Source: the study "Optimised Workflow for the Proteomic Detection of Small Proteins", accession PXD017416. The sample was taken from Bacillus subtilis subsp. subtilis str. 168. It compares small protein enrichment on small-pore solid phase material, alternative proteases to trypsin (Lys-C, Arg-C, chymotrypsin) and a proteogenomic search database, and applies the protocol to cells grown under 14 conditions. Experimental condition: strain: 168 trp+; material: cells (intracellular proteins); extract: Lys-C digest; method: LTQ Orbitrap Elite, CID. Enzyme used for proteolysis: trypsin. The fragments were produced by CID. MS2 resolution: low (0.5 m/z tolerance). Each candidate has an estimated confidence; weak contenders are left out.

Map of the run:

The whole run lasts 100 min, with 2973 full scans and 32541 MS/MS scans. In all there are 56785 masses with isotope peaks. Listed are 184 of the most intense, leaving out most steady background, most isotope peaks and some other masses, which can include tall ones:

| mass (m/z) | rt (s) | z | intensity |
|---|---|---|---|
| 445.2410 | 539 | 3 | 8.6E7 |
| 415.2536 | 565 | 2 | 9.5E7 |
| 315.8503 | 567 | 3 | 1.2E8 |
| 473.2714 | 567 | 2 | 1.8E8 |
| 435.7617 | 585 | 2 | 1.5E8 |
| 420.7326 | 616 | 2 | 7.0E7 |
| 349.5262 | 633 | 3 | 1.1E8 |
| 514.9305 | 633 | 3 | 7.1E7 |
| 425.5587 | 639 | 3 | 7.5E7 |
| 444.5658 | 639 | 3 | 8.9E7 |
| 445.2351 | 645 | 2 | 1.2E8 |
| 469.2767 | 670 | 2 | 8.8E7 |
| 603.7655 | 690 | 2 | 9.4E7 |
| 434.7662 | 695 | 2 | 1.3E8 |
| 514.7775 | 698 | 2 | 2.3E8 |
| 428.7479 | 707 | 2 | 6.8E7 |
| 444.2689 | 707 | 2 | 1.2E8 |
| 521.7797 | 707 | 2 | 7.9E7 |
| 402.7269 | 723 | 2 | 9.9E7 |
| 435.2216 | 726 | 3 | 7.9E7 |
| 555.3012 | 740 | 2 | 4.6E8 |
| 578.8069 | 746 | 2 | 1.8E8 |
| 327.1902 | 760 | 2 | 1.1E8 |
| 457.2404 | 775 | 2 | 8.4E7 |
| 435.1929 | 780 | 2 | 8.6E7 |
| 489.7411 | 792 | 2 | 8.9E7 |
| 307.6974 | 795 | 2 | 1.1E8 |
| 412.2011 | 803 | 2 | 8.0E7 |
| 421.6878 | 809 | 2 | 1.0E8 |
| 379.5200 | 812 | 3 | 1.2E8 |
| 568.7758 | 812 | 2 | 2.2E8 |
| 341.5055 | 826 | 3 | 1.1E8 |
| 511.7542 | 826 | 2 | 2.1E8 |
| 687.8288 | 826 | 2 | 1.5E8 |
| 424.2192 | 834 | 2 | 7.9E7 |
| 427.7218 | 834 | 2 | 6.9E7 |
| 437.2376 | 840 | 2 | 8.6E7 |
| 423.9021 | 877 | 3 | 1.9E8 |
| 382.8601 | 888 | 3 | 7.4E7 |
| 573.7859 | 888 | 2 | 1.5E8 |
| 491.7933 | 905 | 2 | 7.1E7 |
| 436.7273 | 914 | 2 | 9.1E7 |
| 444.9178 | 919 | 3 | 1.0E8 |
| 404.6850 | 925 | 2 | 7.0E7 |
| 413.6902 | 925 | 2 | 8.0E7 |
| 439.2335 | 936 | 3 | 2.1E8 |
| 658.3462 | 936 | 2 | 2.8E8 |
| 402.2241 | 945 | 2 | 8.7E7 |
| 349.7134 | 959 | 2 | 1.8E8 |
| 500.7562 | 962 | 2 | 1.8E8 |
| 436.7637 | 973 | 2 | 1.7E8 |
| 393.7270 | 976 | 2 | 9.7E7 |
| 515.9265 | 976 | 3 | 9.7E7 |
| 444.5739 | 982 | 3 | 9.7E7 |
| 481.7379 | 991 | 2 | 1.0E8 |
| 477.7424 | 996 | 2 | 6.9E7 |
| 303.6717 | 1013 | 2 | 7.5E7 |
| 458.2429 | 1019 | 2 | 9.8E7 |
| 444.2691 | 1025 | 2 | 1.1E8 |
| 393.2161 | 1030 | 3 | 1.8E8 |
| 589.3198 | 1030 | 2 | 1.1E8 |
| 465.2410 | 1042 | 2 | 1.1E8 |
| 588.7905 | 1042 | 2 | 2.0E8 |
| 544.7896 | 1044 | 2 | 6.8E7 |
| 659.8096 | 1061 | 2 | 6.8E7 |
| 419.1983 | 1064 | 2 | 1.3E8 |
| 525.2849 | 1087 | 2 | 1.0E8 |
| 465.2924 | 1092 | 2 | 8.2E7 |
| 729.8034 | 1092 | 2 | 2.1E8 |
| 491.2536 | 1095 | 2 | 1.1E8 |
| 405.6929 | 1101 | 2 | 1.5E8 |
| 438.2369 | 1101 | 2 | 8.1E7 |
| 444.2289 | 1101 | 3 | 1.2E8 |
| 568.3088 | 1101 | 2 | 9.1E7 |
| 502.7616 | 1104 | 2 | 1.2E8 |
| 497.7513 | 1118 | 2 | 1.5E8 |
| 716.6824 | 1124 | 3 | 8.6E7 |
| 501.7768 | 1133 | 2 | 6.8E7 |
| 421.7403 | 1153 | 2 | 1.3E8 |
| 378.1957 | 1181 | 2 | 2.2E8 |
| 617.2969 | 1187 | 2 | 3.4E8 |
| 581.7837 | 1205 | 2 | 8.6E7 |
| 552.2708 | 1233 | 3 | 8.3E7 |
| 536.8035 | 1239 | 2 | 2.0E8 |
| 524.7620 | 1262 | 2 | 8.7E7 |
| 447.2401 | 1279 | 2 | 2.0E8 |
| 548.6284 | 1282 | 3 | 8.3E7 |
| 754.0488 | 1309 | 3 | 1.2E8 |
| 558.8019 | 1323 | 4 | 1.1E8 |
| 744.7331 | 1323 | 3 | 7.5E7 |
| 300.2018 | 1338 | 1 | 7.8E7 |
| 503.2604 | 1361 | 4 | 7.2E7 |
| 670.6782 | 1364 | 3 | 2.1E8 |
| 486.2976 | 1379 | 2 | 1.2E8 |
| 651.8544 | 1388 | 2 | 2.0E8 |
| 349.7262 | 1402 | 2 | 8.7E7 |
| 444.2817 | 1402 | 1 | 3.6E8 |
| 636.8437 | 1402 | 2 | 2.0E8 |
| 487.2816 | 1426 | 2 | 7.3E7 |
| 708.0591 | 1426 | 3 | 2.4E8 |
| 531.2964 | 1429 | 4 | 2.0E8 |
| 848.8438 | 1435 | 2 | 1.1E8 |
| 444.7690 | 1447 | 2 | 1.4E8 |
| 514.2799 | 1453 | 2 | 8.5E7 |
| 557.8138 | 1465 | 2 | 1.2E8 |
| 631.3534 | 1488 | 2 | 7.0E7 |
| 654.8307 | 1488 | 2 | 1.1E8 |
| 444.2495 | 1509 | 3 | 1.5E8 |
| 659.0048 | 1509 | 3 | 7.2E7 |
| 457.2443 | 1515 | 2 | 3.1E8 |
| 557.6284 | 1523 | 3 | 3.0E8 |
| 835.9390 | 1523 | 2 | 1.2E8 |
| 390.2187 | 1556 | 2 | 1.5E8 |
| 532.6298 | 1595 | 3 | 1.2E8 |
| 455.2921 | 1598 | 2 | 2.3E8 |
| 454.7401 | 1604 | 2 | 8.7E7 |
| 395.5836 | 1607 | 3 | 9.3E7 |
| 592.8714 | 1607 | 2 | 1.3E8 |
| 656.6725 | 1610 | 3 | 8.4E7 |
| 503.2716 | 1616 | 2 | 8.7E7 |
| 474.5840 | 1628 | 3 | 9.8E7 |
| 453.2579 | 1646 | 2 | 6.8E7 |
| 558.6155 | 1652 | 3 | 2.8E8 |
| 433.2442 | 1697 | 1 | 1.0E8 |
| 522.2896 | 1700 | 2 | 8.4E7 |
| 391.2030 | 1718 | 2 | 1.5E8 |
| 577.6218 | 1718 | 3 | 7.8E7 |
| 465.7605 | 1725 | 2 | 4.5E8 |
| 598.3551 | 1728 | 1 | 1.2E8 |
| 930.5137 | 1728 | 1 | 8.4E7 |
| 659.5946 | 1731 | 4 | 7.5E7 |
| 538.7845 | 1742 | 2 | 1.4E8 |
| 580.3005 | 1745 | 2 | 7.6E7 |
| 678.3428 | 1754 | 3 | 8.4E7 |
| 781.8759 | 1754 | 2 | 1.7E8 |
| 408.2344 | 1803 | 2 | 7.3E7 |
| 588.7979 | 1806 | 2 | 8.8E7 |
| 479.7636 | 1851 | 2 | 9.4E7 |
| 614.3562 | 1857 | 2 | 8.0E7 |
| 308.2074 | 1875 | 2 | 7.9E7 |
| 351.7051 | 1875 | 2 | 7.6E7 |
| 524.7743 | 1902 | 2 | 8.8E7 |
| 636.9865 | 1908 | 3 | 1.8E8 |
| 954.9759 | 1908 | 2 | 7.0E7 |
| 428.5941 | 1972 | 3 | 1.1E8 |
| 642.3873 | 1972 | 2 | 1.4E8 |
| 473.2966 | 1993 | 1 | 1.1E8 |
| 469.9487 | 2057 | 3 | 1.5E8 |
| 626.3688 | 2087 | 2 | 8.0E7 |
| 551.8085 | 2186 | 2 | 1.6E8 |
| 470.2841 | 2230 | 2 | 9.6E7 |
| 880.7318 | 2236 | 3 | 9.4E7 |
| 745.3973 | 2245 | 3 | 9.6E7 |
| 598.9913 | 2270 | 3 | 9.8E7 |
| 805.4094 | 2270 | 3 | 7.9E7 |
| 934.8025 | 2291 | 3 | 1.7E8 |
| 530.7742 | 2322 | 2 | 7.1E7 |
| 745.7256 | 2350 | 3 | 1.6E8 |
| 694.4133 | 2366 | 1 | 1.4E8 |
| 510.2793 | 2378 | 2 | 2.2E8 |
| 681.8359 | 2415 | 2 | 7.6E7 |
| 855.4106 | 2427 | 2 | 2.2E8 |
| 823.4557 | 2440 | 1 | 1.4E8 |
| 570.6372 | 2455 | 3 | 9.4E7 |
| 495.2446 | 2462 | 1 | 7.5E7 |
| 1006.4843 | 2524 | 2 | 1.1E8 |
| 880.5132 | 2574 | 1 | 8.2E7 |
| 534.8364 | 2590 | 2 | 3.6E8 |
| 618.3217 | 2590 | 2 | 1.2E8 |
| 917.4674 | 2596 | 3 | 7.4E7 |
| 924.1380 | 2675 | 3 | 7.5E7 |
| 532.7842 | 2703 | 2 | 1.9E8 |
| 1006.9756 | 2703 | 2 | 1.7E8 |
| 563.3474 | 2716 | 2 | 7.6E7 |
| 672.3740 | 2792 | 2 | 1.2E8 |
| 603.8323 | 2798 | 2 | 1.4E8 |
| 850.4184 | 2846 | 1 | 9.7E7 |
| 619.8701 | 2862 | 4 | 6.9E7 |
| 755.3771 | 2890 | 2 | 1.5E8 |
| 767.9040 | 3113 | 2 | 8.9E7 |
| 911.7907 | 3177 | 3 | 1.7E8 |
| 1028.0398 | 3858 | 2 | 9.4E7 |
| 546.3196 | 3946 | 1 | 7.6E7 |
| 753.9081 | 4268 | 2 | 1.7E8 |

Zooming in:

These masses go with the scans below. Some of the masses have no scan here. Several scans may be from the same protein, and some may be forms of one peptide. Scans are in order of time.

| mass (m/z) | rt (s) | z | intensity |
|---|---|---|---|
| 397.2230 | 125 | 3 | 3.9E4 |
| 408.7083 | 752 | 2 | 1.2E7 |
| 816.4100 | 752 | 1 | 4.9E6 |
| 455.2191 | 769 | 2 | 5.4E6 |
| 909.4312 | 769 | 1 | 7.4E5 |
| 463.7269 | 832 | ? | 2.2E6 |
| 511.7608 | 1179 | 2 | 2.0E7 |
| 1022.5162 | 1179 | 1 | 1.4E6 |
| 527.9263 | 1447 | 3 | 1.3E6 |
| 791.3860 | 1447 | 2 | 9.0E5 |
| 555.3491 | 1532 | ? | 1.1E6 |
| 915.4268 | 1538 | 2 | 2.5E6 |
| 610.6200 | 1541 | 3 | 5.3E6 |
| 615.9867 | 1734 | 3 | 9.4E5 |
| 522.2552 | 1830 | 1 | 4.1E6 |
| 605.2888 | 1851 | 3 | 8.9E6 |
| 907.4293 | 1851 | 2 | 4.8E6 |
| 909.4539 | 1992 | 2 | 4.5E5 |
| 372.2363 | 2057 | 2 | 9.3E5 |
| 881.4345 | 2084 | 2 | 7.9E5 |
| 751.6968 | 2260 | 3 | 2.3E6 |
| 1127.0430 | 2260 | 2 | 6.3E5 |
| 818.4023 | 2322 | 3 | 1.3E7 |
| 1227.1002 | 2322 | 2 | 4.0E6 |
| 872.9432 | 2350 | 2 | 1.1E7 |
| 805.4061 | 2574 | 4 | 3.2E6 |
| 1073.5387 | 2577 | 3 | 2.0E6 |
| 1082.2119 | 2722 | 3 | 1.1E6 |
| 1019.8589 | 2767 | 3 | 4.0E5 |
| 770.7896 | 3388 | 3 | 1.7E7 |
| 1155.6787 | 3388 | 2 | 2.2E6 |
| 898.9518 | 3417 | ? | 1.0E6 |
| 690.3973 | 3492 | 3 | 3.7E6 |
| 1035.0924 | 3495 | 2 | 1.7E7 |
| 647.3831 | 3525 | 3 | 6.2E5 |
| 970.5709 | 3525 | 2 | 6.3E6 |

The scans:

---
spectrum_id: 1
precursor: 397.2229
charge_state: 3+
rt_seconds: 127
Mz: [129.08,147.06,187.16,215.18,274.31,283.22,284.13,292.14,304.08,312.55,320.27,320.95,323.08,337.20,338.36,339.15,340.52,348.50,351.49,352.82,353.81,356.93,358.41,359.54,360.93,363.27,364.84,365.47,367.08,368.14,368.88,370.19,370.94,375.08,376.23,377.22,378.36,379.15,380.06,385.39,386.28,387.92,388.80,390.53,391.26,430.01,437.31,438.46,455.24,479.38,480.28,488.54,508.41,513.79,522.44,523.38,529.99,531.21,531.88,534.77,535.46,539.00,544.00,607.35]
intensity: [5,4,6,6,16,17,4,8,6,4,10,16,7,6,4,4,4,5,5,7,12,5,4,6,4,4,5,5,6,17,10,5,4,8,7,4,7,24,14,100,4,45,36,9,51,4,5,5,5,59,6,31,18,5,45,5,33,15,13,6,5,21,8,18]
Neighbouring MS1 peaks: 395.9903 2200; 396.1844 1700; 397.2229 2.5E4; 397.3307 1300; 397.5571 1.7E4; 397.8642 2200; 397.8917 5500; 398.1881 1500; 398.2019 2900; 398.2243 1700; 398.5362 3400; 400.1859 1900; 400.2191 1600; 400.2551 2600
Assigned peaks: 147.06 is y1 +K; 455.24 is y5; 488.54 is y9^2; 539.00 is y10^2 +T; 215.18 is b2 +LT; 607.35 is b5 +VRH; 368.14 is b6^2 +Q; 522.44 is b10^2; 387.92 is b7-H2O^2; 187.16 is a2; 391.26 is p-H2O^3
Putative IDs: {"LTVRHQGGGHK": "very strong"}

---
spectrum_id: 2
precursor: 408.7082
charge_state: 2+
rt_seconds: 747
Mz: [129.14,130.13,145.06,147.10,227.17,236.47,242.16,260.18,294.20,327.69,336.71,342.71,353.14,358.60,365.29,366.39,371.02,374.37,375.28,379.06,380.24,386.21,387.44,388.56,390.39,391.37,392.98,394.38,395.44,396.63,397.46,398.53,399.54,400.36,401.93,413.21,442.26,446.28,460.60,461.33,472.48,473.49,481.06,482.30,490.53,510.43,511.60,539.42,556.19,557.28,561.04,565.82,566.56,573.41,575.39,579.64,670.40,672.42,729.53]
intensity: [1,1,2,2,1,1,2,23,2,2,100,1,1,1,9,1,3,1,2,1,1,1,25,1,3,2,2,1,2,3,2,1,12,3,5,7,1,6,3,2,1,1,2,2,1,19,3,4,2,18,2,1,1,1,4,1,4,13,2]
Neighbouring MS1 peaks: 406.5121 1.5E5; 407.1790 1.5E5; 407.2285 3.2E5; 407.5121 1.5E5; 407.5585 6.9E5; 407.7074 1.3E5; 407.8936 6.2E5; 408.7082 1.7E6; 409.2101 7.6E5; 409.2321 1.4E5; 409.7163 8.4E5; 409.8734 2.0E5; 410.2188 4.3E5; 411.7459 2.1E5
Assigned peaks: 260.18 is y2 +IK; 375.28 is y3 +D; 446.28 is y4 +A; 575.39 is y5 +E; 672.42 is y6 +P; 336.71 is y6^2; 365.29 is y7^2 +G; 242.16 is b3 +SGP; 557.28 is b6 +EAD; 670.40 is b7 +I; 399.54 is p-H2O^2
Putative IDs: {"SGPEADIK": "very strong"}

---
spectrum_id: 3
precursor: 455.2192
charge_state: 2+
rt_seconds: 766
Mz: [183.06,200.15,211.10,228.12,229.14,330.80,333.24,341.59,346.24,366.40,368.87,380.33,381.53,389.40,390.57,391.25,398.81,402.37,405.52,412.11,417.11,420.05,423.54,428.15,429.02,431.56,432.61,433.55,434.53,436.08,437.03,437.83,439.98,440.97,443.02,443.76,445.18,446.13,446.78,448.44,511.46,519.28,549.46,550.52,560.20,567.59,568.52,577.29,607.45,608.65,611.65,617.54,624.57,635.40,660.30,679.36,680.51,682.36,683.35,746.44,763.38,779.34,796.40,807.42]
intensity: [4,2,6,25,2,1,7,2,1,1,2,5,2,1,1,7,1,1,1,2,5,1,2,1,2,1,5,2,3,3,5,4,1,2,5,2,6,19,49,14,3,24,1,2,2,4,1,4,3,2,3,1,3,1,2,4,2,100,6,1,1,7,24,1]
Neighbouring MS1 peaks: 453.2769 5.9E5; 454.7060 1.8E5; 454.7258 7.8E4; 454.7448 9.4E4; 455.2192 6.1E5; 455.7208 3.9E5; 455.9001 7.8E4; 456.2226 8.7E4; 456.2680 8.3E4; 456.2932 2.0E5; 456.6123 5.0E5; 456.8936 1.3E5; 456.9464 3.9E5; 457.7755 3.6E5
Assigned peaks: 333.24 is y3 +GEK; 448.44 is y4 +D; 519.28 is y5 +A; 682.36 is y6 +Y; 796.40 is y7 +N; 228.12 is b2 +IN; 391.25 is b3 +Y; 577.29 is b5 +AD; 779.34 is y7-NH3; 211.10 is b2-NH3; 445.18 is b4-NH3; 446.13 is p-H2O^2; 683.35 is y6 13C
Putative IDs: {"INYADGEK": "very strong"}

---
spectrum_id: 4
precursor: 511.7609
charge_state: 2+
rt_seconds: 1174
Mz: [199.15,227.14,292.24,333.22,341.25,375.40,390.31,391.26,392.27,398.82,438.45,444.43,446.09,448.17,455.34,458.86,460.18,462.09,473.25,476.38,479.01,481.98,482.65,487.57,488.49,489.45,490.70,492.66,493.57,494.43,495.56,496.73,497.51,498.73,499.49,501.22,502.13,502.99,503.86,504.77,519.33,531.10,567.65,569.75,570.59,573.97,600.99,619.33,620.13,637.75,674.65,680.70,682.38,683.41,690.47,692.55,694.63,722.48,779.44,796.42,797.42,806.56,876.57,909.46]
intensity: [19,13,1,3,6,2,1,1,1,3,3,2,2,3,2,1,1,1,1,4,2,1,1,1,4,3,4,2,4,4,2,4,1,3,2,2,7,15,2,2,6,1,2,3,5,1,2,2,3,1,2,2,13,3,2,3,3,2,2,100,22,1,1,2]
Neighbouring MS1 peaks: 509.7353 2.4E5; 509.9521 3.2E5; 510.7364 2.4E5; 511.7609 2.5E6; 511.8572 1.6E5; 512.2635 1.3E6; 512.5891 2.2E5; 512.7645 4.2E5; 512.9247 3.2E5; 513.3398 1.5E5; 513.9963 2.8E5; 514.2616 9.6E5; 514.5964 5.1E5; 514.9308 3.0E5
Compared with scan 3, the neutral mass is about 113.08 Da heavier. The peaks in common include that scan's y3, y4, y5, y6 and y7. Shifted by that mass: scan 3's b2 to 341.25 (b3 here).
Assigned peaks: 333.22 is y3 +GEK; 448.17 is y4 +D; 519.33 is y5 +A; 682.38 is y6 +Y; 796.42 is y7 +N; 398.82 is y7^2; 455.34 is y8^2 +I; 227.14 is b2 +LI; 341.25 is b3 +N; 501.22 is y5-H2O; 779.44 is y7-NH3; 199.15 is a2; 476.38 is a4; 502.99 is p-H2O^2; 683.41 is y6 13C; 797.42 is y7 13C
Putative IDs: {"LINYADGEK": "very strong"}

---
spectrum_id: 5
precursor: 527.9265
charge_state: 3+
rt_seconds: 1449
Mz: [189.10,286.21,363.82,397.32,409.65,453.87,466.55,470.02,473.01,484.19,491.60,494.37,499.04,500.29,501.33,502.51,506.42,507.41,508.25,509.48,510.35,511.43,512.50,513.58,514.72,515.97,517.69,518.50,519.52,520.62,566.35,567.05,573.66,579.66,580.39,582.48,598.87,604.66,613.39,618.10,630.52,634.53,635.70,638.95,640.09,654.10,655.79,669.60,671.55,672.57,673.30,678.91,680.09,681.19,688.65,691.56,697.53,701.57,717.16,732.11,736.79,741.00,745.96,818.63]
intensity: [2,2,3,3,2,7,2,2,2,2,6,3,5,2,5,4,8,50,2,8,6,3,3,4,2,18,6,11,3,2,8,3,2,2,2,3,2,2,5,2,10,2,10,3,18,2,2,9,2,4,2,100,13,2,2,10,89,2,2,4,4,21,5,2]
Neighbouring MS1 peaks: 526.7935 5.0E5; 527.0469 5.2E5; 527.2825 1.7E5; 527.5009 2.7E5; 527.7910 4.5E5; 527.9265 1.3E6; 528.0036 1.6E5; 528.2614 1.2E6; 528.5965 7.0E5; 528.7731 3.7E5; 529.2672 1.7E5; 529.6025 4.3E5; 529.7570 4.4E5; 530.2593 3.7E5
Assigned peaks: 501.33 is y4; 566.35 is y10^2; 640.09 is y11^2 +F; 697.53 is y12^2 +D; 741.00 is y13^2 +S; 189.10 is b2 +TS
Putative IDs: {"TSDFAEITTDKPEK": "very strong"}

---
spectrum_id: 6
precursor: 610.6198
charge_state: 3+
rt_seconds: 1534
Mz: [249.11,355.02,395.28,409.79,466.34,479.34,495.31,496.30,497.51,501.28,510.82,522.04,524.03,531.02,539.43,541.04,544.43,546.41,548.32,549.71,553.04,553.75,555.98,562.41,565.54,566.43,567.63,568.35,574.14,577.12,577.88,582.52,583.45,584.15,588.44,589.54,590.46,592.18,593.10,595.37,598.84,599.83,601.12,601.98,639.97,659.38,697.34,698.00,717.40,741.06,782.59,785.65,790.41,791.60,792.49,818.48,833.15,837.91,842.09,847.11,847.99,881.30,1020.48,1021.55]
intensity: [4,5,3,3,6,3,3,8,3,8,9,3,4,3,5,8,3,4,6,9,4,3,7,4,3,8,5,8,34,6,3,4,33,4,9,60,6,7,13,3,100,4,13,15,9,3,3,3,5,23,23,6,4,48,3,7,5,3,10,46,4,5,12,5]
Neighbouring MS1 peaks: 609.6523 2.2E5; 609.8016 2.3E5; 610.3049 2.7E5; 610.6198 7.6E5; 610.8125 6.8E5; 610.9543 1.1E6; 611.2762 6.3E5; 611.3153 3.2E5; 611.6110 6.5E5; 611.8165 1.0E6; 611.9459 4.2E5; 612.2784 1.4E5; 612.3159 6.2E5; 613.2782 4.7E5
Relative to scan 5, the neutral mass is about 248.08 Da heavier. Recurring here: that scan's y4, y10^2, y11^2, y12^2 and y13^2.
Assigned peaks: 501.28 is y4; 717.40 is y6 +TD; 818.48 is y7 +T; 466.34 is y8^2 +I; 531.02 is y9^2 +E; 566.43 is y10^2 +A; 639.97 is y11^2 +F; 697.34 is y12^2 +D; 741.06 is y13^2 +S; 791.60 is y14^2 +T; 842.09 is y15^2 +T; 249.11 is b2 +M(+15.99)T; 782.59 is y14-H2O^2; 598.84 is b11-H2O^2
Putative IDs: {"M(+15.99)TTSDFAEITTDKPEK": "very strong"}

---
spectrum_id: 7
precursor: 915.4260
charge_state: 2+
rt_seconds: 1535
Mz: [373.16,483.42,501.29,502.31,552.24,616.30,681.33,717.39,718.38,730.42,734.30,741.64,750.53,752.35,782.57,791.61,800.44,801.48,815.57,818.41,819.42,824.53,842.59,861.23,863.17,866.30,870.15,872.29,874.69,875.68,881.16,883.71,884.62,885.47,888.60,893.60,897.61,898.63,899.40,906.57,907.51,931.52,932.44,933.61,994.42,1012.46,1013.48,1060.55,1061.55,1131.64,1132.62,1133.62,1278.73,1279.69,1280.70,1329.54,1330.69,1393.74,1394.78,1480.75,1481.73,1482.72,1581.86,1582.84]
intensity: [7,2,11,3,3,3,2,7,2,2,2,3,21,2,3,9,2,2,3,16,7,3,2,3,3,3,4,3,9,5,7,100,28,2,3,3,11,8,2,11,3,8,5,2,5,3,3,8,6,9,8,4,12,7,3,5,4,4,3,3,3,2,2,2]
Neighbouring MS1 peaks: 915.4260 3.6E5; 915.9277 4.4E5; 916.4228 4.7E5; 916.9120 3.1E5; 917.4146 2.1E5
The same neutral mass as scan 6, in a different charge state and at about the same time. Recurring here: that scan's y4, y6, y7 and y14^2.
Assigned peaks: 373.16 is y3 +PEK; 501.29 is y4 +K; 616.30 is y5 +D; 717.39 is y6 +T; 818.41 is y7 +T; 931.52 is y8 +I; 1060.55 is y9 +E; 1131.64 is y10 +A; 1278.73 is y11 +F; 1393.74 is y12 +D; 1480.75 is y13 +S; 1581.86 is y14 +T; 791.61 is y14^2; 552.24 is b5; 1012.46 is b9; 1329.54 is b12 +TTD; 800.44 is y7-H2O; 681.33 is b6-H2O; 752.35 is b7-H2O; 994.42 is b9-H2O; 906.57 is p-H2O^2; 502.31 is y4 13C; 718.38 is y6 13C; 819.42 is y7 13C; 932.44 is y8 13C; 1061.55 is y9 13C; 1132.62 is y10 13C; 1279.69 is y11 13C; 1330.69 is b12 13C; 1394.78 is y12 13C; 1481.73 is y13 13C; 1582.84 is y14 13C
Putative IDs: {"M(+15.99)TTSDFAEITTDKPEK": "very strong"}

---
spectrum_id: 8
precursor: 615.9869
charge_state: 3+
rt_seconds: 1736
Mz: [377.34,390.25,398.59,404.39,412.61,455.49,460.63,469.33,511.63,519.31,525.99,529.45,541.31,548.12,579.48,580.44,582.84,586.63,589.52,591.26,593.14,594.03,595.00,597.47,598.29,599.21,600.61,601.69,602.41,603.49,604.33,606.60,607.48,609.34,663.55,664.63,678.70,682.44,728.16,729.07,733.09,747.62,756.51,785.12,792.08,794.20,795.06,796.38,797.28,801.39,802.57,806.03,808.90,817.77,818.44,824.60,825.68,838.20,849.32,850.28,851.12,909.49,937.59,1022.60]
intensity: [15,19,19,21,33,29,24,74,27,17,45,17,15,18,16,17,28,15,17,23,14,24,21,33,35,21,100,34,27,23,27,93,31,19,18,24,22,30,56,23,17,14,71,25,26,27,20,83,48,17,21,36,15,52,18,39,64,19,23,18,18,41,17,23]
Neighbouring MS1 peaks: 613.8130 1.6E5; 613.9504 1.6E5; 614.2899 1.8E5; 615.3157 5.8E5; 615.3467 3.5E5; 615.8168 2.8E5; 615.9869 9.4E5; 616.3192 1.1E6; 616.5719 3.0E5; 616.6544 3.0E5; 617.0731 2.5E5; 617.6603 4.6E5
Relative to scan 4, this peptide measures about 823.43 Da heavier. The peaks in common include scan 4's y5, y6 and y7.
Assigned peaks: 519.31 is y5; 682.44 is y6 +Y; 796.38 is y7 +N; 909.49 is y8 +I; 1022.60 is y9 +L; 817.77 is y15^2; 377.34 is b7^2; 824.60 is b8 +A; 412.61 is b8^2; 937.59 is b9 +L; 469.33 is b9^2; 525.99 is b10^2 +I; 582.84 is b11^2 +N; 664.63 is b12^2 +Y; 455.49 is y8^2 or b4; 797.28 is y7 13C
Putative IDs: {"PNRSANIALINYADGEK": "very strong"}

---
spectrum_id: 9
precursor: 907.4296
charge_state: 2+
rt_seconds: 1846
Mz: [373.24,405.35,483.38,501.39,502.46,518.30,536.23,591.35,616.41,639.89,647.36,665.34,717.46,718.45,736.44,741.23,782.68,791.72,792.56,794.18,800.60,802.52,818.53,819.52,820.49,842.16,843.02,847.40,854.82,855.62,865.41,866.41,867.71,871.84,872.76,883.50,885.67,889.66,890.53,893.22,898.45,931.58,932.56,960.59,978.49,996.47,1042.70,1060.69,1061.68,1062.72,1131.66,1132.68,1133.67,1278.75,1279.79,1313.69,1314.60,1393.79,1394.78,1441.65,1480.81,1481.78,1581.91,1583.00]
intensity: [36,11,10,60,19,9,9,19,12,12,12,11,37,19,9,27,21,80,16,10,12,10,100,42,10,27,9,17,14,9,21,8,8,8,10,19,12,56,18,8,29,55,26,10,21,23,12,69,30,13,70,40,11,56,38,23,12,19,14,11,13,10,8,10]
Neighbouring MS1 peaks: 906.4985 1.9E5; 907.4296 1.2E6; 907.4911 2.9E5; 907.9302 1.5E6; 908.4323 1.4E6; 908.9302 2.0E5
Relative to scan 7, the neutral mass is about 15.99 Da lighter. Recurring here: scan 7's y8, y9, y10, y11, y12, y13, y14 and y14^2. Moved by the same mass: scan 7's b5 to 536.23, b9 to 996.47, b12 to 1313.69.
Assigned peaks: 373.24 is y3 +PEK; 501.39 is y4 +K; 616.41 is y5 +D; 717.46 is y6 +T; 818.53 is y7 +T; 931.58 is y8 +I; 1060.69 is y9 +E; 1131.66 is y10 +A; 1278.75 is y11 +F; 639.89 is y11^2; 1393.79 is y12 +D; 1480.81 is y13 +S; 741.23 is y13^2; 1581.91 is y14 +T; 791.72 is y14^2; 842.16 is y15^2 +T; 536.23 is b5; 883.50 is b8 +FAE; 996.47 is b9 +I; 1313.69 is b12 +TTD; 1441.65 is b13 +K; 483.38 is y4-H2O; 518.30 is b5-H2O; 665.34 is b6-H2O; 736.44 is b7-H2O; 865.41 is b8-H2O; 978.49 is b9-H2O; 898.45 is p-H2O^2; 502.46 is y4 13C; 718.45 is y6 13C; 819.52 is y7 13C; 866.41 is b8-H2O 13C; 932.56 is y8 13C; 1061.68 is y9 13C; 1132.68 is y10 13C; 1279.79 is y11 13C; 1314.60 is b12 13C; 1394.78 is y12 13C; 1481.78 is y13 13C; 1583.00 is y14 13C
Putative IDs: {"MTTSDFAEITTDKPEK": "very strong"}

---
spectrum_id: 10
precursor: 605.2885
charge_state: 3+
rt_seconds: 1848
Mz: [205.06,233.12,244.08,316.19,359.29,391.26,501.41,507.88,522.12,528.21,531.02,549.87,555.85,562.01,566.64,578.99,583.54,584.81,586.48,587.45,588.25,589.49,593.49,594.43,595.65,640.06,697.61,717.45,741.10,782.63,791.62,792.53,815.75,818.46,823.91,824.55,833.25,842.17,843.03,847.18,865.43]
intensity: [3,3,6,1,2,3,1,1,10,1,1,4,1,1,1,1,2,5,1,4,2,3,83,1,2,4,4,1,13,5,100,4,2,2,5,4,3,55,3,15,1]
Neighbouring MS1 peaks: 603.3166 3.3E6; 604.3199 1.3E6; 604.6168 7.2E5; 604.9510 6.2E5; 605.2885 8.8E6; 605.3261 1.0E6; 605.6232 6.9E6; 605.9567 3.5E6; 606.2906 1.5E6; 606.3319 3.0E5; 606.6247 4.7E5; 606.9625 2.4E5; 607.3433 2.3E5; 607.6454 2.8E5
The same neutral mass as scan 9, at another charge and at about the same time. The peaks in common include that scan's y7, y11^2, y13^2, y14^2 and y15^2.
Assigned peaks: 818.46 is y7; 640.06 is y11^2; 697.61 is y12^2 +D; 741.10 is y13^2 +S; 791.62 is y14^2 +T; 842.17 is y15^2 +T; 233.12 is b2 +MT; 205.06 is a2
Putative IDs: {"MTTSDFAEITTDKPEK": "very strong"}

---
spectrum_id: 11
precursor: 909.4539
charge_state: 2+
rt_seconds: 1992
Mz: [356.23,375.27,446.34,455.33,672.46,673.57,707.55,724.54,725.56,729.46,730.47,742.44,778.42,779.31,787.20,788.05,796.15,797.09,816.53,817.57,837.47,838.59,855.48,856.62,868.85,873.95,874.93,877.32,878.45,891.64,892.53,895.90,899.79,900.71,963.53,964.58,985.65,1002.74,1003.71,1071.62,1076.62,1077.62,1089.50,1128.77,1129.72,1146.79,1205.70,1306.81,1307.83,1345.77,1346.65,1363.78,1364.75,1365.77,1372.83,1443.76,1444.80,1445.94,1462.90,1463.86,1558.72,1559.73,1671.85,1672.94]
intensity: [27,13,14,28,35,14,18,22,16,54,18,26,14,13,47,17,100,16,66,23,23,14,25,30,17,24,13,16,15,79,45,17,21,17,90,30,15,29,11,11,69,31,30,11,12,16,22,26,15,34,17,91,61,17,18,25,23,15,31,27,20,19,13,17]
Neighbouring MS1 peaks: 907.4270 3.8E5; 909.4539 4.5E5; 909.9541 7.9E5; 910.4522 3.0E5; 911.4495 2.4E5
Relative to scan 2, this peptide measures about 1001.49 Da heavier. Recurring here: that scan's y3, y4 and y6. Shifted by that mass: scan 2's b6 to 1558.72 (b15 here), b7 to 1671.85 (b16 here).
Assigned peaks: 375.27 is y3 +DIK; 446.34 is y4 +A; 672.46 is y6 +PE; 729.46 is y7 +G; 816.53 is y8 +S; 963.53 is y9 +M(+15.99); 1076.62 is y10 +I; 1205.70 is y11 +E; 1306.81 is y12 +T; 1363.78 is y13 +G; 1462.90 is y14 +V; 796.15 is y15^2 +Q; 356.23 is b3 +(+57.02)-GIQ; 455.33 is b4 +V; 742.44 is b7 +GTE; 855.48 is b8 +I; 1089.50 is b10 +M(+15.99)S; 1372.83 is b13 +GPE; 1443.76 is b14 +A; 1558.72 is b15 +D; 1671.85 is b16 +I; 724.54 is b7-H2O; 837.47 is b8-H2O; 1071.62 is b10-H2O; 673.57 is y6 13C; 730.47 is y7 13C; 817.57 is y8 13C; 838.59 is b8-H2O 13C; 964.58 is y9 13C; 1077.62 is y10 13C; 1307.83 is y12 13C; 1364.75 is y13 13C; 1463.86 is y14 13C; 1559.73 is b15 13C
Putative IDs: {"(+57.02)-GIQVGTEIM(+15.99)SGPEADIK": "weak"}

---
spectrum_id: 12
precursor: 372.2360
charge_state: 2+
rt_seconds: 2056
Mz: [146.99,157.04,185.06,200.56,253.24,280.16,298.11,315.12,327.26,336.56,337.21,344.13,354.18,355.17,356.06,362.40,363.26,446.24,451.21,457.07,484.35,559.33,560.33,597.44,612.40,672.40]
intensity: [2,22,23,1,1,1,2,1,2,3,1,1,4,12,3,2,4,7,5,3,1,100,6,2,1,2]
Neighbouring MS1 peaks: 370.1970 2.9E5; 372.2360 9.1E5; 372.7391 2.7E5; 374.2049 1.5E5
Assigned peaks: 446.24 is y4; 559.33 is y5 +L; 336.56 is y6^2 +L; 185.06 is b2 +AL; 298.11 is b3 +L; 597.44 is b6 +DAI; 157.04 is a2; 363.26 is p-H2O^2; 560.33 is y5 13C
Putative IDs: {"ALLDAIK": "strong"}

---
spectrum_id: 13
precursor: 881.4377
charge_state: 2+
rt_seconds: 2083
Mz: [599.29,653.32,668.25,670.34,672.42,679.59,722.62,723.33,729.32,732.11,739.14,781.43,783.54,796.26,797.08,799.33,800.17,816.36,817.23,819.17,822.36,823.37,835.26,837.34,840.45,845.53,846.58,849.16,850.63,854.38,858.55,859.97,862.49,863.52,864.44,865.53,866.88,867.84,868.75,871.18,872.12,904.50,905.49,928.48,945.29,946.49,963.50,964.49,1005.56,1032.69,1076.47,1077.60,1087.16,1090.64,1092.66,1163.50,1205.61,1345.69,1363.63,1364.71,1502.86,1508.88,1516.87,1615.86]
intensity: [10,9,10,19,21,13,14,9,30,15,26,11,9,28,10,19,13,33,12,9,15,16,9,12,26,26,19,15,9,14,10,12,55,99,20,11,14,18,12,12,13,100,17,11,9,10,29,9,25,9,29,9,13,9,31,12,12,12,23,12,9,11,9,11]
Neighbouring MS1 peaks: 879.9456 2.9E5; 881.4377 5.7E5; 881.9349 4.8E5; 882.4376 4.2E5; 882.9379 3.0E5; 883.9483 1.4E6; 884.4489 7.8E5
Compared with scan 2, the neutral mass is about 945.46 Da heavier. Recurring here: that scan's y6. Shifted by that mass: scan 2's b7 to 1615.86 (b16 here), y2 to 1205.61 (y11 here).
Assigned peaks: 672.42 is y6; 729.32 is y7 +G; 816.36 is y8 +S; 963.50 is y9 +M(+15.99); 1076.47 is y10 +I; 1205.61 is y11 +E; 1363.63 is y13 +GT; 799.33 is b8; 946.49 is b9 +M(+15.99); 1615.86 is b16; 668.25 is b7-H2O; 781.43 is b8-H2O; 928.48 is b9-H2O; 817.23 is y8 13C; 964.49 is y9 13C; 1077.60 is y10 13C; 1364.71 is y13 13C
Putative IDs: {"GIQ(+0.98)VGTEIM(+15.99)SGPEADIK": "strong"}

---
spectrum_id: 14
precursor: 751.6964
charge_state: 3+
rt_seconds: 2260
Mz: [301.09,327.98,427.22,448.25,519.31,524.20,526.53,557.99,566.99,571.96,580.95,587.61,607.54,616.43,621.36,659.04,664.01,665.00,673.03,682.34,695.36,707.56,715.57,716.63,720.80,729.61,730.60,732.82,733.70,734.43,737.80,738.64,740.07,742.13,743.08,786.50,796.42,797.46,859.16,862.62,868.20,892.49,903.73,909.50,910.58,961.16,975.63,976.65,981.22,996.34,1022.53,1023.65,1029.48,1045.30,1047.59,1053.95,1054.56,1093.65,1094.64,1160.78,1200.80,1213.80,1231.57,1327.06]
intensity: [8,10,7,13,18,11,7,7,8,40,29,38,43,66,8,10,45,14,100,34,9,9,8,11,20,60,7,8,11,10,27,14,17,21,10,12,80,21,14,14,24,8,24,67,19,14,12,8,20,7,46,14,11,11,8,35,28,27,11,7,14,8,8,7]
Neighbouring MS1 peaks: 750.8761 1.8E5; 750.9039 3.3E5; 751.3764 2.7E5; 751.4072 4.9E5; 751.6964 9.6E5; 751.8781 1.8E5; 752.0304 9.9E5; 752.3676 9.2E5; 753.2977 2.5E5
Compared with scan 8, this peptide measures about 407.13 Da heavier. Shared peaks include that scan's y5, y6, y7, y8 and y9. Moved by the same mass, divided by the ion's charge: scan 8's b7^2 to 580.95 (b10^2 here), b8 to 1231.57 (b11 here), b8^2 to 616.43 (b11^2 here), b9^2 to 673.03 (b12^2 here), b10^2 to 729.61 (b13^2 here).
Assigned peaks: 448.25 is y4; 519.31 is y5 +A; 682.34 is y6 +Y; 796.42 is y7 +N; 909.50 is y8 +I; 1022.53 is y9 +L; 1093.65 is y10 +A; 740.07 is y14^2; 981.22 is y18^2; 1047.59 is b9; 524.20 is b9^2; 1160.78 is b10 +I; 580.95 is b10^2; 1231.57 is b11 +A; 616.43 is b11^2; 673.03 is b12^2 +L; 729.61 is b13^2 +I; 786.50 is b14^2 +N; 868.20 is b15^2 +Y; 903.73 is b16^2 +A; 961.16 is b17^2 +D; 1053.95 is b19^2 +GE; 892.49 is y8-NH3; 1029.48 is b9-H2O; 571.96 is b10-H2O^2; 607.54 is b11-H2O^2; 664.01 is b12-H2O^2; 859.16 is b15-H2O^2; 797.46 is y7 13C; 910.58 is y8 13C; 1023.65 is y9 13C; 1094.64 is y10 13C
Putative IDs: {"EYDPNRSANIALINYADGEK": "very strong"}

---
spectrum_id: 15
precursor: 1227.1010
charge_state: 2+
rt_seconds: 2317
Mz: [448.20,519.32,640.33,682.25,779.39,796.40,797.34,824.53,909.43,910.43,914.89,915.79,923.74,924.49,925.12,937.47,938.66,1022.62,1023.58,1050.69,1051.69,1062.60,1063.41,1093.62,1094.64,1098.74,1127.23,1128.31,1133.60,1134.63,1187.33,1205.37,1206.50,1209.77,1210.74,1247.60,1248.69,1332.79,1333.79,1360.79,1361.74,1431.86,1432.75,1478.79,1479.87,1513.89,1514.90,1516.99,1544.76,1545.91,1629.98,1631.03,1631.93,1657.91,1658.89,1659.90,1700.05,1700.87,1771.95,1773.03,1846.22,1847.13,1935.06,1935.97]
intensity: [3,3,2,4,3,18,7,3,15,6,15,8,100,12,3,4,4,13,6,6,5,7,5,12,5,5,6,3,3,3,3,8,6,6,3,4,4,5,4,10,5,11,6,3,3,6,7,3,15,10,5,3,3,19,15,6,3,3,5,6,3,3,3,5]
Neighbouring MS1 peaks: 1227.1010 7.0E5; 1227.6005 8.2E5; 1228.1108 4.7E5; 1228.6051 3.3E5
Relative to scan 14, this peptide measures about 200.12 Da heavier. The peaks in common include scan 14's y4, y5, y6, y7, y8, y9 and y10. Moved by the same mass: that scan's b9 to 1247.60 (b11 here), b10 to 1360.79 (b12 here), b11 to 1431.86 (b13 here).
Assigned peaks: 448.20 is y4; 519.32 is y5 +A; 682.25 is y6 +Y; 796.40 is y7 +N; 909.43 is y8 +I; 1022.62 is y9 +L; 1093.62 is y10 +A; 1478.79 is y14; 923.74 is y17^2 +PNR; 1127.23 is y20^2 +EYD; 1133.60 is b10; 1247.60 is b11 +N; 1360.79 is b12 +I; 1431.86 is b13 +A; 1544.76 is b14 +L; 1657.91 is b15 +I; 1771.95 is b16 +N; 1935.06 is b17 +Y; 779.39 is y7-NH3; 1332.79 is a12; 1629.98 is a15; 797.34 is y7 13C; 910.43 is y8 13C; 1023.58 is y9 13C; 1094.64 is y10 13C; 1248.69 is b11 13C; 1361.74 is b12 13C; 1432.75 is b13 13C; 1479.87 is y14 13C; 1545.91 is b14 13C; 1658.89 is b15 13C; 1773.03 is b16 13C
Putative IDs: {"TVEYDPNRSANIALINYADGEK": "very strong"}

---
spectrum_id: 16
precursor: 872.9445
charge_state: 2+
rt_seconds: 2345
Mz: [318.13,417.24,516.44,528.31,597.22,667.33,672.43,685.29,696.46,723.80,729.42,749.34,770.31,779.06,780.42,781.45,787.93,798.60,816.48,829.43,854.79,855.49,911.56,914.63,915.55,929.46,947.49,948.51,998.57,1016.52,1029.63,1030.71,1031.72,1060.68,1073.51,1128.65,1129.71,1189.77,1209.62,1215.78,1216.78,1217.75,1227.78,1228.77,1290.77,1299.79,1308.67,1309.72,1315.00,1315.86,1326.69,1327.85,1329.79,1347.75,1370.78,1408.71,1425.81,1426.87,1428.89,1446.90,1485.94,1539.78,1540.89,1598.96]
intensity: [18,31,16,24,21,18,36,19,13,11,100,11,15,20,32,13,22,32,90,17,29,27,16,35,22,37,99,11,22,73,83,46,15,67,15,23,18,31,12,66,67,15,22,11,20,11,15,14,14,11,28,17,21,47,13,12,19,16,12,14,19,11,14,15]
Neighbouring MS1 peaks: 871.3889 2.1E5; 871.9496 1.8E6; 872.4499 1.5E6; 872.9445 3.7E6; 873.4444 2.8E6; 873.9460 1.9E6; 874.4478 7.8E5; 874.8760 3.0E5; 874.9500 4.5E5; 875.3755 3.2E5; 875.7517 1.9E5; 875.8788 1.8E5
Against scan 13, the neutral mass is about 16.99 Da lighter. Shared peaks include scan 13's y6, y7 and y8. Shifted by that mass: that scan's b9 to 929.46, b16 to 1598.96.
Assigned peaks: 672.43 is y6; 729.42 is y7 +G; 816.48 is y8 +S; 947.49 is y9 +M; 1060.68 is y10 +I; 1189.77 is y11 +E; 1290.77 is y12 +T; 1347.75 is y13 +G; 1446.90 is y14 +V; 787.93 is y15^2 +Q; 685.29 is b7; 798.60 is b8 +I; 929.46 is b9 +M; 1016.52 is b10 +S; 1073.51 is b11 +G; 1299.79 is b13 +PE; 1370.78 is b14 +A; 1598.96 is b16 +DI; 779.06 is y15-H2O^2; 667.33 is b7-H2O; 780.42 is b8-H2O; 911.56 is b9-H2O; 998.57 is b10-H2O; 528.31 is a6; 948.51 is y9 13C
Putative IDs: {"GIQVGTEIMSGPEADIK": "very strong"}

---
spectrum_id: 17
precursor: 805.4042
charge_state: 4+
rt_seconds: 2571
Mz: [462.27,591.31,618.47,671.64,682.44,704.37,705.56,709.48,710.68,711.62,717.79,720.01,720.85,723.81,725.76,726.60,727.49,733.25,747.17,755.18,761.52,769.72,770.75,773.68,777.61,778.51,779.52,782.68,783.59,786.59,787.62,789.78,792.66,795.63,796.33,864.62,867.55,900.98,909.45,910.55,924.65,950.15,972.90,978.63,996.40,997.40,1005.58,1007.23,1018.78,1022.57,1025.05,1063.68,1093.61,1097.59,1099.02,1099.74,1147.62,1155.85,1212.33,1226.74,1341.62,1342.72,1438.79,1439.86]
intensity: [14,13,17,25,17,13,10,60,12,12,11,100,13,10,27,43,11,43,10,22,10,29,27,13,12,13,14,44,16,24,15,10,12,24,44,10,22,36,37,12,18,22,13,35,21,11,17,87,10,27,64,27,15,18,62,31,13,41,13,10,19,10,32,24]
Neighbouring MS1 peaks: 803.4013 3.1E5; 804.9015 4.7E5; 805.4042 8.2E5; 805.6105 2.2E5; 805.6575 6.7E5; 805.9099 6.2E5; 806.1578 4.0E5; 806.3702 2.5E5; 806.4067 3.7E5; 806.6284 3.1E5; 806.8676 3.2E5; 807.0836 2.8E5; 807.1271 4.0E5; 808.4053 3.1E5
Compared with scan 15, the neutral mass is about 765.40 Da heavier. Shared peaks include that scan's y6, y7, y8, y9 and y10.
Assigned peaks: 682.44 is y6; 796.33 is y7 +N; 909.45 is y8 +I; 1022.57 is y9 +L; 1093.61 is y10 +A; 978.63 is y27^3; 867.55 is b9; 950.15 is b18^2; 1007.23 is b19^2 +N; 1063.68 is b20^2 +I; 709.48 is b20^3; 1099.02 is b21^2 +A; 733.25 is b21^3; 1155.85 is b22^2 +L; 1212.33 is b23^2 +I; 900.98 is b25^3 +NY; 924.65 is b26^3 +A; 1025.05 is b29^3 +DGE; 1005.58 is y9-NH3; 910.55 is y8 13C
Putative IDs: {"DGIPGRVATVEYDPNRSANIALINYADGEK": "strong"}

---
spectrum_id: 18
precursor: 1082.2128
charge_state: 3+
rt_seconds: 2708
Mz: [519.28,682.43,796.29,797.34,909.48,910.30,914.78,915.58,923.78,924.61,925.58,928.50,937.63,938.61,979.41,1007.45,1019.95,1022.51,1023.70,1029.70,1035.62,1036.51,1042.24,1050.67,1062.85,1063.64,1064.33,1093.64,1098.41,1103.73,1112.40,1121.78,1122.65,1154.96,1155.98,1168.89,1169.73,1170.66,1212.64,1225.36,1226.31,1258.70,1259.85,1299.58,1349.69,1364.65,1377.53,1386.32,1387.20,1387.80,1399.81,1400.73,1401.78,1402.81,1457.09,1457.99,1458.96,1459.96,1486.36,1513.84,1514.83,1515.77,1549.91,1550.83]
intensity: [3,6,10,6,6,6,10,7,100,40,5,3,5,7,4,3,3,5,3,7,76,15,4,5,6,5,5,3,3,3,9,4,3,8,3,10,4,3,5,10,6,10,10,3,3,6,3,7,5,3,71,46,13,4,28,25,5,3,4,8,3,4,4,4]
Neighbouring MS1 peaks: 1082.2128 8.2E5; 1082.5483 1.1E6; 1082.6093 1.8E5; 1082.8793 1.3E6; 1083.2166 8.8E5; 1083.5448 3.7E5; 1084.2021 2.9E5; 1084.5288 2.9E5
Assigned peaks: 519.28 is y5; 682.43 is y6 +Y; 796.29 is y7 +N; 909.48 is y8 +I; 1022.51 is y9 +L; 923.78 is y17^2; 1062.85 is y19^2 +YD; 1035.62 is y29^3; 1121.78 is b11; 1399.81 is b13 +YD; 1112.40 is b21^2; 1168.89 is b22^2 +L; 1225.36 is b23^2 +I; 1457.09 is b27^2; 1549.91 is b29^2 +GE; 914.78 is y17-H2O^2; 797.34 is y7 13C; 1023.70 is y9 13C; 1122.65 is b11 13C; 1400.73 is b13 13C
Putative IDs: {"(+26.02)-DGIPGRVATVEYDPNRSANIALINYADGEK": "very weak"}

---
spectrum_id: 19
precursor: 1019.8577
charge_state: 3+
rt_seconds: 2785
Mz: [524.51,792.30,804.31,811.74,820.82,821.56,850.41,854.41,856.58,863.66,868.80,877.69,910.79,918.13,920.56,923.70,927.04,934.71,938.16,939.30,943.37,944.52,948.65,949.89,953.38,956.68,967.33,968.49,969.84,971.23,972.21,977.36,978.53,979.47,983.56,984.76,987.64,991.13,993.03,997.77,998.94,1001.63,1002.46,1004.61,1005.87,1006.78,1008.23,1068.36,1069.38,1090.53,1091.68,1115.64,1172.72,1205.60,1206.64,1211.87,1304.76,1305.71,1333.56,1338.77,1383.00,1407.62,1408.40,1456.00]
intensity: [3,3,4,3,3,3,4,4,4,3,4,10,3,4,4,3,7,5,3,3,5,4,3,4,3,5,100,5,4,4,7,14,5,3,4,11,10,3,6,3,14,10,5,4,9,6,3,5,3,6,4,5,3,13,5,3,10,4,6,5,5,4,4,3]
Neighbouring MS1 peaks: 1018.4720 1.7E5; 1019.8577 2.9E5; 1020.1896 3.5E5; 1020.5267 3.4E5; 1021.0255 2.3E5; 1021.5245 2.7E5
Assigned peaks: 920.56 is y8; 977.36 is y9 +G; 1090.53 is y10 +I; 1205.60 is y11 +D; 1304.76 is y12 +V; 972.21 is y20^2; 987.64 is b9; 1115.64 is b10 +Q; 1172.72 is b11 +G; 877.69 is b18^2; 927.04 is b19^2 +V; 984.76 is b20^2 +D; 978.53 is y9 13C; 1091.68 is y10 13C; 1206.64 is y11 13C; 1305.71 is y12 13C
Putative IDs: {"FPTSGERVLQGPGEGAGIVDIGDNQAVVFK": "strong"}

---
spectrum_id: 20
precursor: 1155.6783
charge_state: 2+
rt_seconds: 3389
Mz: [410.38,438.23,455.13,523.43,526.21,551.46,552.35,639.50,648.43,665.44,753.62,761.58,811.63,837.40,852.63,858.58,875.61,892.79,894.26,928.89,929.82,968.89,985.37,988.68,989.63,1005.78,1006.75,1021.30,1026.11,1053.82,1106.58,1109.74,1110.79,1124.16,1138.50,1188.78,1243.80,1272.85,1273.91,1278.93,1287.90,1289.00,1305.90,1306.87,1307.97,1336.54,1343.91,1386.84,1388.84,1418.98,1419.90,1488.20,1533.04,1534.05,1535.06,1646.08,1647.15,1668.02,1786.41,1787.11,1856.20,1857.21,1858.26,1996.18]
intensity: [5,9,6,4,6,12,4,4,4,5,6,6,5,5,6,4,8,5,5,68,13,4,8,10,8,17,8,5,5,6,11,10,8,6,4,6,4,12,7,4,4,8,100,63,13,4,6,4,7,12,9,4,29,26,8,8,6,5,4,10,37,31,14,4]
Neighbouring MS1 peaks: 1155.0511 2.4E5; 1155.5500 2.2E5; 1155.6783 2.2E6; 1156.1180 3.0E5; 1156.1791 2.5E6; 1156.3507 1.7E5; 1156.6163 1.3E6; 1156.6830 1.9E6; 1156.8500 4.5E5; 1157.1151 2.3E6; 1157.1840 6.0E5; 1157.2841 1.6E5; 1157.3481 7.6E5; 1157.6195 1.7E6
Assigned peaks: 753.62 is y6; 852.63 is y7 +V; 1109.74 is y10 +GTV; 1305.90 is y12 +PV; 1418.98 is y13 +I; 1533.04 is y14 +N; 1646.08 is y15 +I; 1856.20 is y17 +PL; 928.89 is y17^2; 985.37 is y18^2 +L; 1106.58 is y21^2 +GNA; 665.44 is b7; 892.79 is b9 +IN; 1005.78 is b10 +I; 1287.90 is y12-H2O; 438.23 is b5-NH3; 648.43 is b7-NH3; 761.58 is b8-NH3; 875.61 is b9-NH3; 988.68 is b10-NH3; 989.63 is b10-NH3 13C; 1006.75 is b10 13C; 1110.79 is y10 13C; 1306.87 is y12 13C; 1419.90 is y13 13C; 1534.05 is y14 13C; 1647.15 is y15 13C; 1857.21 is y17 13C
Putative IDs: {"VGNALPLINIPVGTVVHNIELK": "very strong"}

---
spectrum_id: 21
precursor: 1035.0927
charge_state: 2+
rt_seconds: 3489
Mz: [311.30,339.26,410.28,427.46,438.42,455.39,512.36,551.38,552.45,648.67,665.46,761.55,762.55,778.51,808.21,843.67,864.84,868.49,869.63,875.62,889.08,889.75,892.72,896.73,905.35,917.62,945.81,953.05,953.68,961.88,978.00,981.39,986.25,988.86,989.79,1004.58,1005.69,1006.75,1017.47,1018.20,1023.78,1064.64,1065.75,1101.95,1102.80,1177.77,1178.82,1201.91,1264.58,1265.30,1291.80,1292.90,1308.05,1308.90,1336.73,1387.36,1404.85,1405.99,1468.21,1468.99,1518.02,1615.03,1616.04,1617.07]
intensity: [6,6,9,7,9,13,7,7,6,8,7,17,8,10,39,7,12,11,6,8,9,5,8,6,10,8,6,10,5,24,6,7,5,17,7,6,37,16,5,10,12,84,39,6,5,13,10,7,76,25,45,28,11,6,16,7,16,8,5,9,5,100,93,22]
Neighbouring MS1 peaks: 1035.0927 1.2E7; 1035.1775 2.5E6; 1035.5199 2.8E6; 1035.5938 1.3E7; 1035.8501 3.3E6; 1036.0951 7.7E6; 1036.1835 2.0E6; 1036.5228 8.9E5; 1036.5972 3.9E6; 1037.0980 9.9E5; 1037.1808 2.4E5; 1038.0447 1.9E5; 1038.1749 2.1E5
Against scan 20, the neutral mass is about 241.17 Da lighter. Recurring here: that scan's b7, b9 and b10. Shifted by that mass: scan 20's y6 to 512.36 (y4 here), y10 to 868.49 (y8 here), y12 to 1064.64 (y10 here), y13 to 1177.77 (y11 here), y14 to 1291.80 (y12 here).
Assigned peaks: 512.36 is y4; 868.49 is y8; 1064.64 is y10 +PV; 1177.77 is y11 +I; 1291.80 is y12 +N; 1404.85 is y13 +I; 1518.02 is y14 +L; 1615.03 is y15 +P; 808.21 is y15^2; 864.84 is y16^2 +L; 455.39 is b5; 665.46 is b7 +PL; 778.51 is b8 +I; 892.72 is b9 +N; 1005.69 is b10 +I; 1201.91 is b12 +PV; 905.35 is b18^2; 961.88 is b19^2 +I; 438.42 is b5-NH3; 761.55 is b8-NH3; 875.62 is b9-NH3; 427.46 is a5; 762.55 is b8-NH3 13C; 869.63 is y8 13C; 1006.75 is b10 13C; 1065.75 is y10 13C; 1178.82 is y11 13C; 1292.90 is y12 13C; 1405.99 is y13 13C; 1616.04 is y15 13C
Putative IDs: {"VGNALPLINIPVGTVVHNIE": "very strong"}

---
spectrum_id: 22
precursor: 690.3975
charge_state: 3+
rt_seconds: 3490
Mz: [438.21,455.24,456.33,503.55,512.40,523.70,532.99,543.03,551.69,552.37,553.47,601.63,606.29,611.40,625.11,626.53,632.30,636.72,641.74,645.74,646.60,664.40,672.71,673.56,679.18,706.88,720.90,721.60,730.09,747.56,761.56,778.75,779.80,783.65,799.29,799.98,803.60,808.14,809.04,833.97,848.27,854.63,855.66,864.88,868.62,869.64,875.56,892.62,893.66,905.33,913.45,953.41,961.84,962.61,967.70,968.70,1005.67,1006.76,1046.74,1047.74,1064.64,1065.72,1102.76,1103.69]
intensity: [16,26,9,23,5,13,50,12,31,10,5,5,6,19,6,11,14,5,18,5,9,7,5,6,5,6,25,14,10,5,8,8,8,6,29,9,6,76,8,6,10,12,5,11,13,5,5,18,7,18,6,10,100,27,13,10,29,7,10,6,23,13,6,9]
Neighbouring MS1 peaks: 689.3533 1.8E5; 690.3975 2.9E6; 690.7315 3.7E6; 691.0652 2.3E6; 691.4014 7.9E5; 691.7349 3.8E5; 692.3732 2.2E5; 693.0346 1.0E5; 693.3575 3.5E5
Same neutral mass as scan 21, in a different charge state and at about the same time. The peaks in common include that scan's b10, b18^2, b19^2, y4, y8, y10, y15^2 and y16^2.
Assigned peaks: 512.40 is y4; 611.40 is y5 +V; 868.62 is y8 +GTV; 967.70 is y9 +V; 1064.64 is y10 +P; 532.99 is y10^2; 646.60 is y12^2 +NI; 808.14 is y15^2 +PLI; 864.88 is y16^2 +L; 455.24 is b5; 552.37 is b6 +P; 892.62 is b9 +LIN; 1005.67 is b10 +I; 503.55 is b10^2; 1102.76 is b11 +P; 551.69 is b11^2; 601.63 is b12^2 +V; 730.09 is b15^2 +GTV; 779.80 is b16^2 +V; 848.27 is b17^2 +H; 905.33 is b18^2 +N; 961.84 is b19^2 +I; 761.56 is b8-NH3; 875.56 is b9-NH3; 543.03 is b11-H2O^2; 456.33 is b5 13C; 869.64 is y8 13C; 893.66 is b9 13C; 968.70 is y9 13C; 1006.76 is b10 13C; 1065.72 is y10 13C
Putative IDs: {"VGNALPLINIPVGTVVHNIE": "very strong"}

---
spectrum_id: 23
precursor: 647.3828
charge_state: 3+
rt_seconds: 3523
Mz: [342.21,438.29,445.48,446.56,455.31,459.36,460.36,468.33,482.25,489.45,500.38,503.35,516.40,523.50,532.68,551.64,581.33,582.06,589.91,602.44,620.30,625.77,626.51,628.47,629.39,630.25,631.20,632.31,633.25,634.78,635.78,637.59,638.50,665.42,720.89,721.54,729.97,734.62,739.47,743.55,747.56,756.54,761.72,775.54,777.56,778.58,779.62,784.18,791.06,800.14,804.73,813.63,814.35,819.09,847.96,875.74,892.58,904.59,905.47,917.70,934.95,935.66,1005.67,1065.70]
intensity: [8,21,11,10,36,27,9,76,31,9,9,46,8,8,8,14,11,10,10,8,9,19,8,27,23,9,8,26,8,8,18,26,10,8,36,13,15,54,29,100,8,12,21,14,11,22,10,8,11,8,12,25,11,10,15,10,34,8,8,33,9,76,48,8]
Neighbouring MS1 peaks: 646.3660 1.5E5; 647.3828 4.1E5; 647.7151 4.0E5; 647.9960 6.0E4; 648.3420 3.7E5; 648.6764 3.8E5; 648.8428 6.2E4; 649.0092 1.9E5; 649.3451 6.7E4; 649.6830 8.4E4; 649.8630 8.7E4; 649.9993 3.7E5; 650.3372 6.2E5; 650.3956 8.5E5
Compared with scan 22, the neutral mass is about 129.04 Da lighter. Recurring here: scan 22's b5, b10, b10^2, b15^2 and b17^2. Shifted by that mass, divided by the ion's charge: scan 22's y5 to 482.25 (y4 here), y8 to 739.47 (y7 here), y10 to 935.66 (y9 here), y10^2 to 468.33 (y9^2 here), y12^2 to 582.06 (y11^2 here).
Assigned peaks: 482.25 is y4; 581.33 is y5 +V; 739.47 is y7 +GT; 935.66 is y9 +PV; 468.33 is y9^2; 582.06 is y11^2 +NI; 743.55 is y14^2 +PLI; 800.14 is y15^2 +L; 342.21 is b4; 455.31 is b5 +L; 778.58 is b8 +PLI; 1005.67 is b10 +NI; 503.35 is b10^2; 729.97 is b15^2; 847.96 is b17^2 +VH; 734.62 is y14-H2O^2; 720.89 is b15-H2O^2; 892.58 is b9 or y17^2
Putative IDs: {"VGNALPLINIPVGTVVHNI": "very strong"}

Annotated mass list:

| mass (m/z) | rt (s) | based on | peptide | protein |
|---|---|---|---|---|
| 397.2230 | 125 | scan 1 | LTVRHQGGGHK | rplB |
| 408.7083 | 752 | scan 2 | SGPEADIK | rplB |
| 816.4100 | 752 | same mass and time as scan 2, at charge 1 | SGPEADIK | rplB |
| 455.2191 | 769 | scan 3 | INYADGEK | rplB |
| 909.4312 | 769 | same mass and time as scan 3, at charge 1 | INYADGEK | rplB |
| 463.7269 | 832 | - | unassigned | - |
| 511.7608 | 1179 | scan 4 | LINYADGEK | rplB |
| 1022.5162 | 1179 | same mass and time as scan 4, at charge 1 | LINYADGEK | rplB |
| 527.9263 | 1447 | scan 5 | TSDFAEITTDKPEK | rplB |
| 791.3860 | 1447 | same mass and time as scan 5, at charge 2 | TSDFAEITTDKPEK | rplB |
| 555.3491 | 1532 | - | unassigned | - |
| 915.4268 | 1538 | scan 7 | M(+15.99)TTSDFAEITTDKPEK | rplB |
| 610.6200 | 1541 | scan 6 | M(+15.99)TTSDFAEITTDKPEK | rplB |
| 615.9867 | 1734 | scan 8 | PNRSANIALINYADGEK | rplB |
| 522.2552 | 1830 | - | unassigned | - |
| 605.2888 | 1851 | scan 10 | MTTSDFAEITTDKPEK | rplB |
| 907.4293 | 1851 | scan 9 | MTTSDFAEITTDKPEK | rplB |
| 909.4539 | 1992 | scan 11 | (+57.02)-GIQVGTEIM(+15.99)SGPEADIK (uncertain) | rplB, if the peptide is right |
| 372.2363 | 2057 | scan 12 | ALLDAIK | purL |
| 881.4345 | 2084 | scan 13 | GIQ(+0.98)VGTEIM(+15.99)SGPEADIK | rplB |
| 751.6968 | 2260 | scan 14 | EYDPNRSANIALINYADGEK | rplB |
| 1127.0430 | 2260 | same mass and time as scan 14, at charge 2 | EYDPNRSANIALINYADGEK | rplB |
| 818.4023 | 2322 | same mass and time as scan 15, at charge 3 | TVEYDPNRSANIALINYADGEK | rplB |
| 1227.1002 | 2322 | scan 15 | TVEYDPNRSANIALINYADGEK | rplB |
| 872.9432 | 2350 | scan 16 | GIQVGTEIMSGPEADIK | rplB |
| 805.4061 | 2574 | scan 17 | DGIPGRVATVEYDPNRSANIALINYADGEK | rplB |
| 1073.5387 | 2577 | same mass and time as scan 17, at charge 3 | DGIPGRVATVEYDPNRSANIALINYADGEK | rplB |
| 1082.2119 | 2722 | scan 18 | (+26.02)-DGIPGRVATVEYDPNRSANIALINYADGEK (only a guess) | rplB, if the peptide is right |
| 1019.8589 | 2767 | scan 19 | FPTSGERVLQGPGEGAGIVDIGDNQAVVFK | purL |
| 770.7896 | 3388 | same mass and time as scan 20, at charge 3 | VGNALPLINIPVGTVVHNIELK | rplB |
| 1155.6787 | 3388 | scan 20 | VGNALPLINIPVGTVVHNIELK | rplB |
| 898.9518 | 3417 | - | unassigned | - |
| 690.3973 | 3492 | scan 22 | VGNALPLINIPVGTVVHNIE | rplB |
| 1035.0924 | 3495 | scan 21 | VGNALPLINIPVGTVVHNIE | rplB |
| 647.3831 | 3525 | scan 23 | VGNALPLINIPVGTVVHNI | rplB |
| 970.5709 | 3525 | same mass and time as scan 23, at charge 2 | VGNALPLINIPVGTVVHNI | rplB |

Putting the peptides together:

- Scans 1, 2, 3, 4, 5, 6, 7, 8, 9, 10, 13, 14, 15, 16, 17, 20, 21, 22 and 23: 14 peptides of Large ribosomal subunit protein uL2 (rplB, P42919). These scans cover residues 16-31, 49-59, 72-101 and 109-147 of its 277 residues. Scans 11 and 18 may belong here too.
- Scans 12 and 19: 2 peptides of Phosphoribosylformylglycinamidine synthase subunit PurL (purL, P12042). These scans cover residues 67-96 and 621-627 of its 742 residues.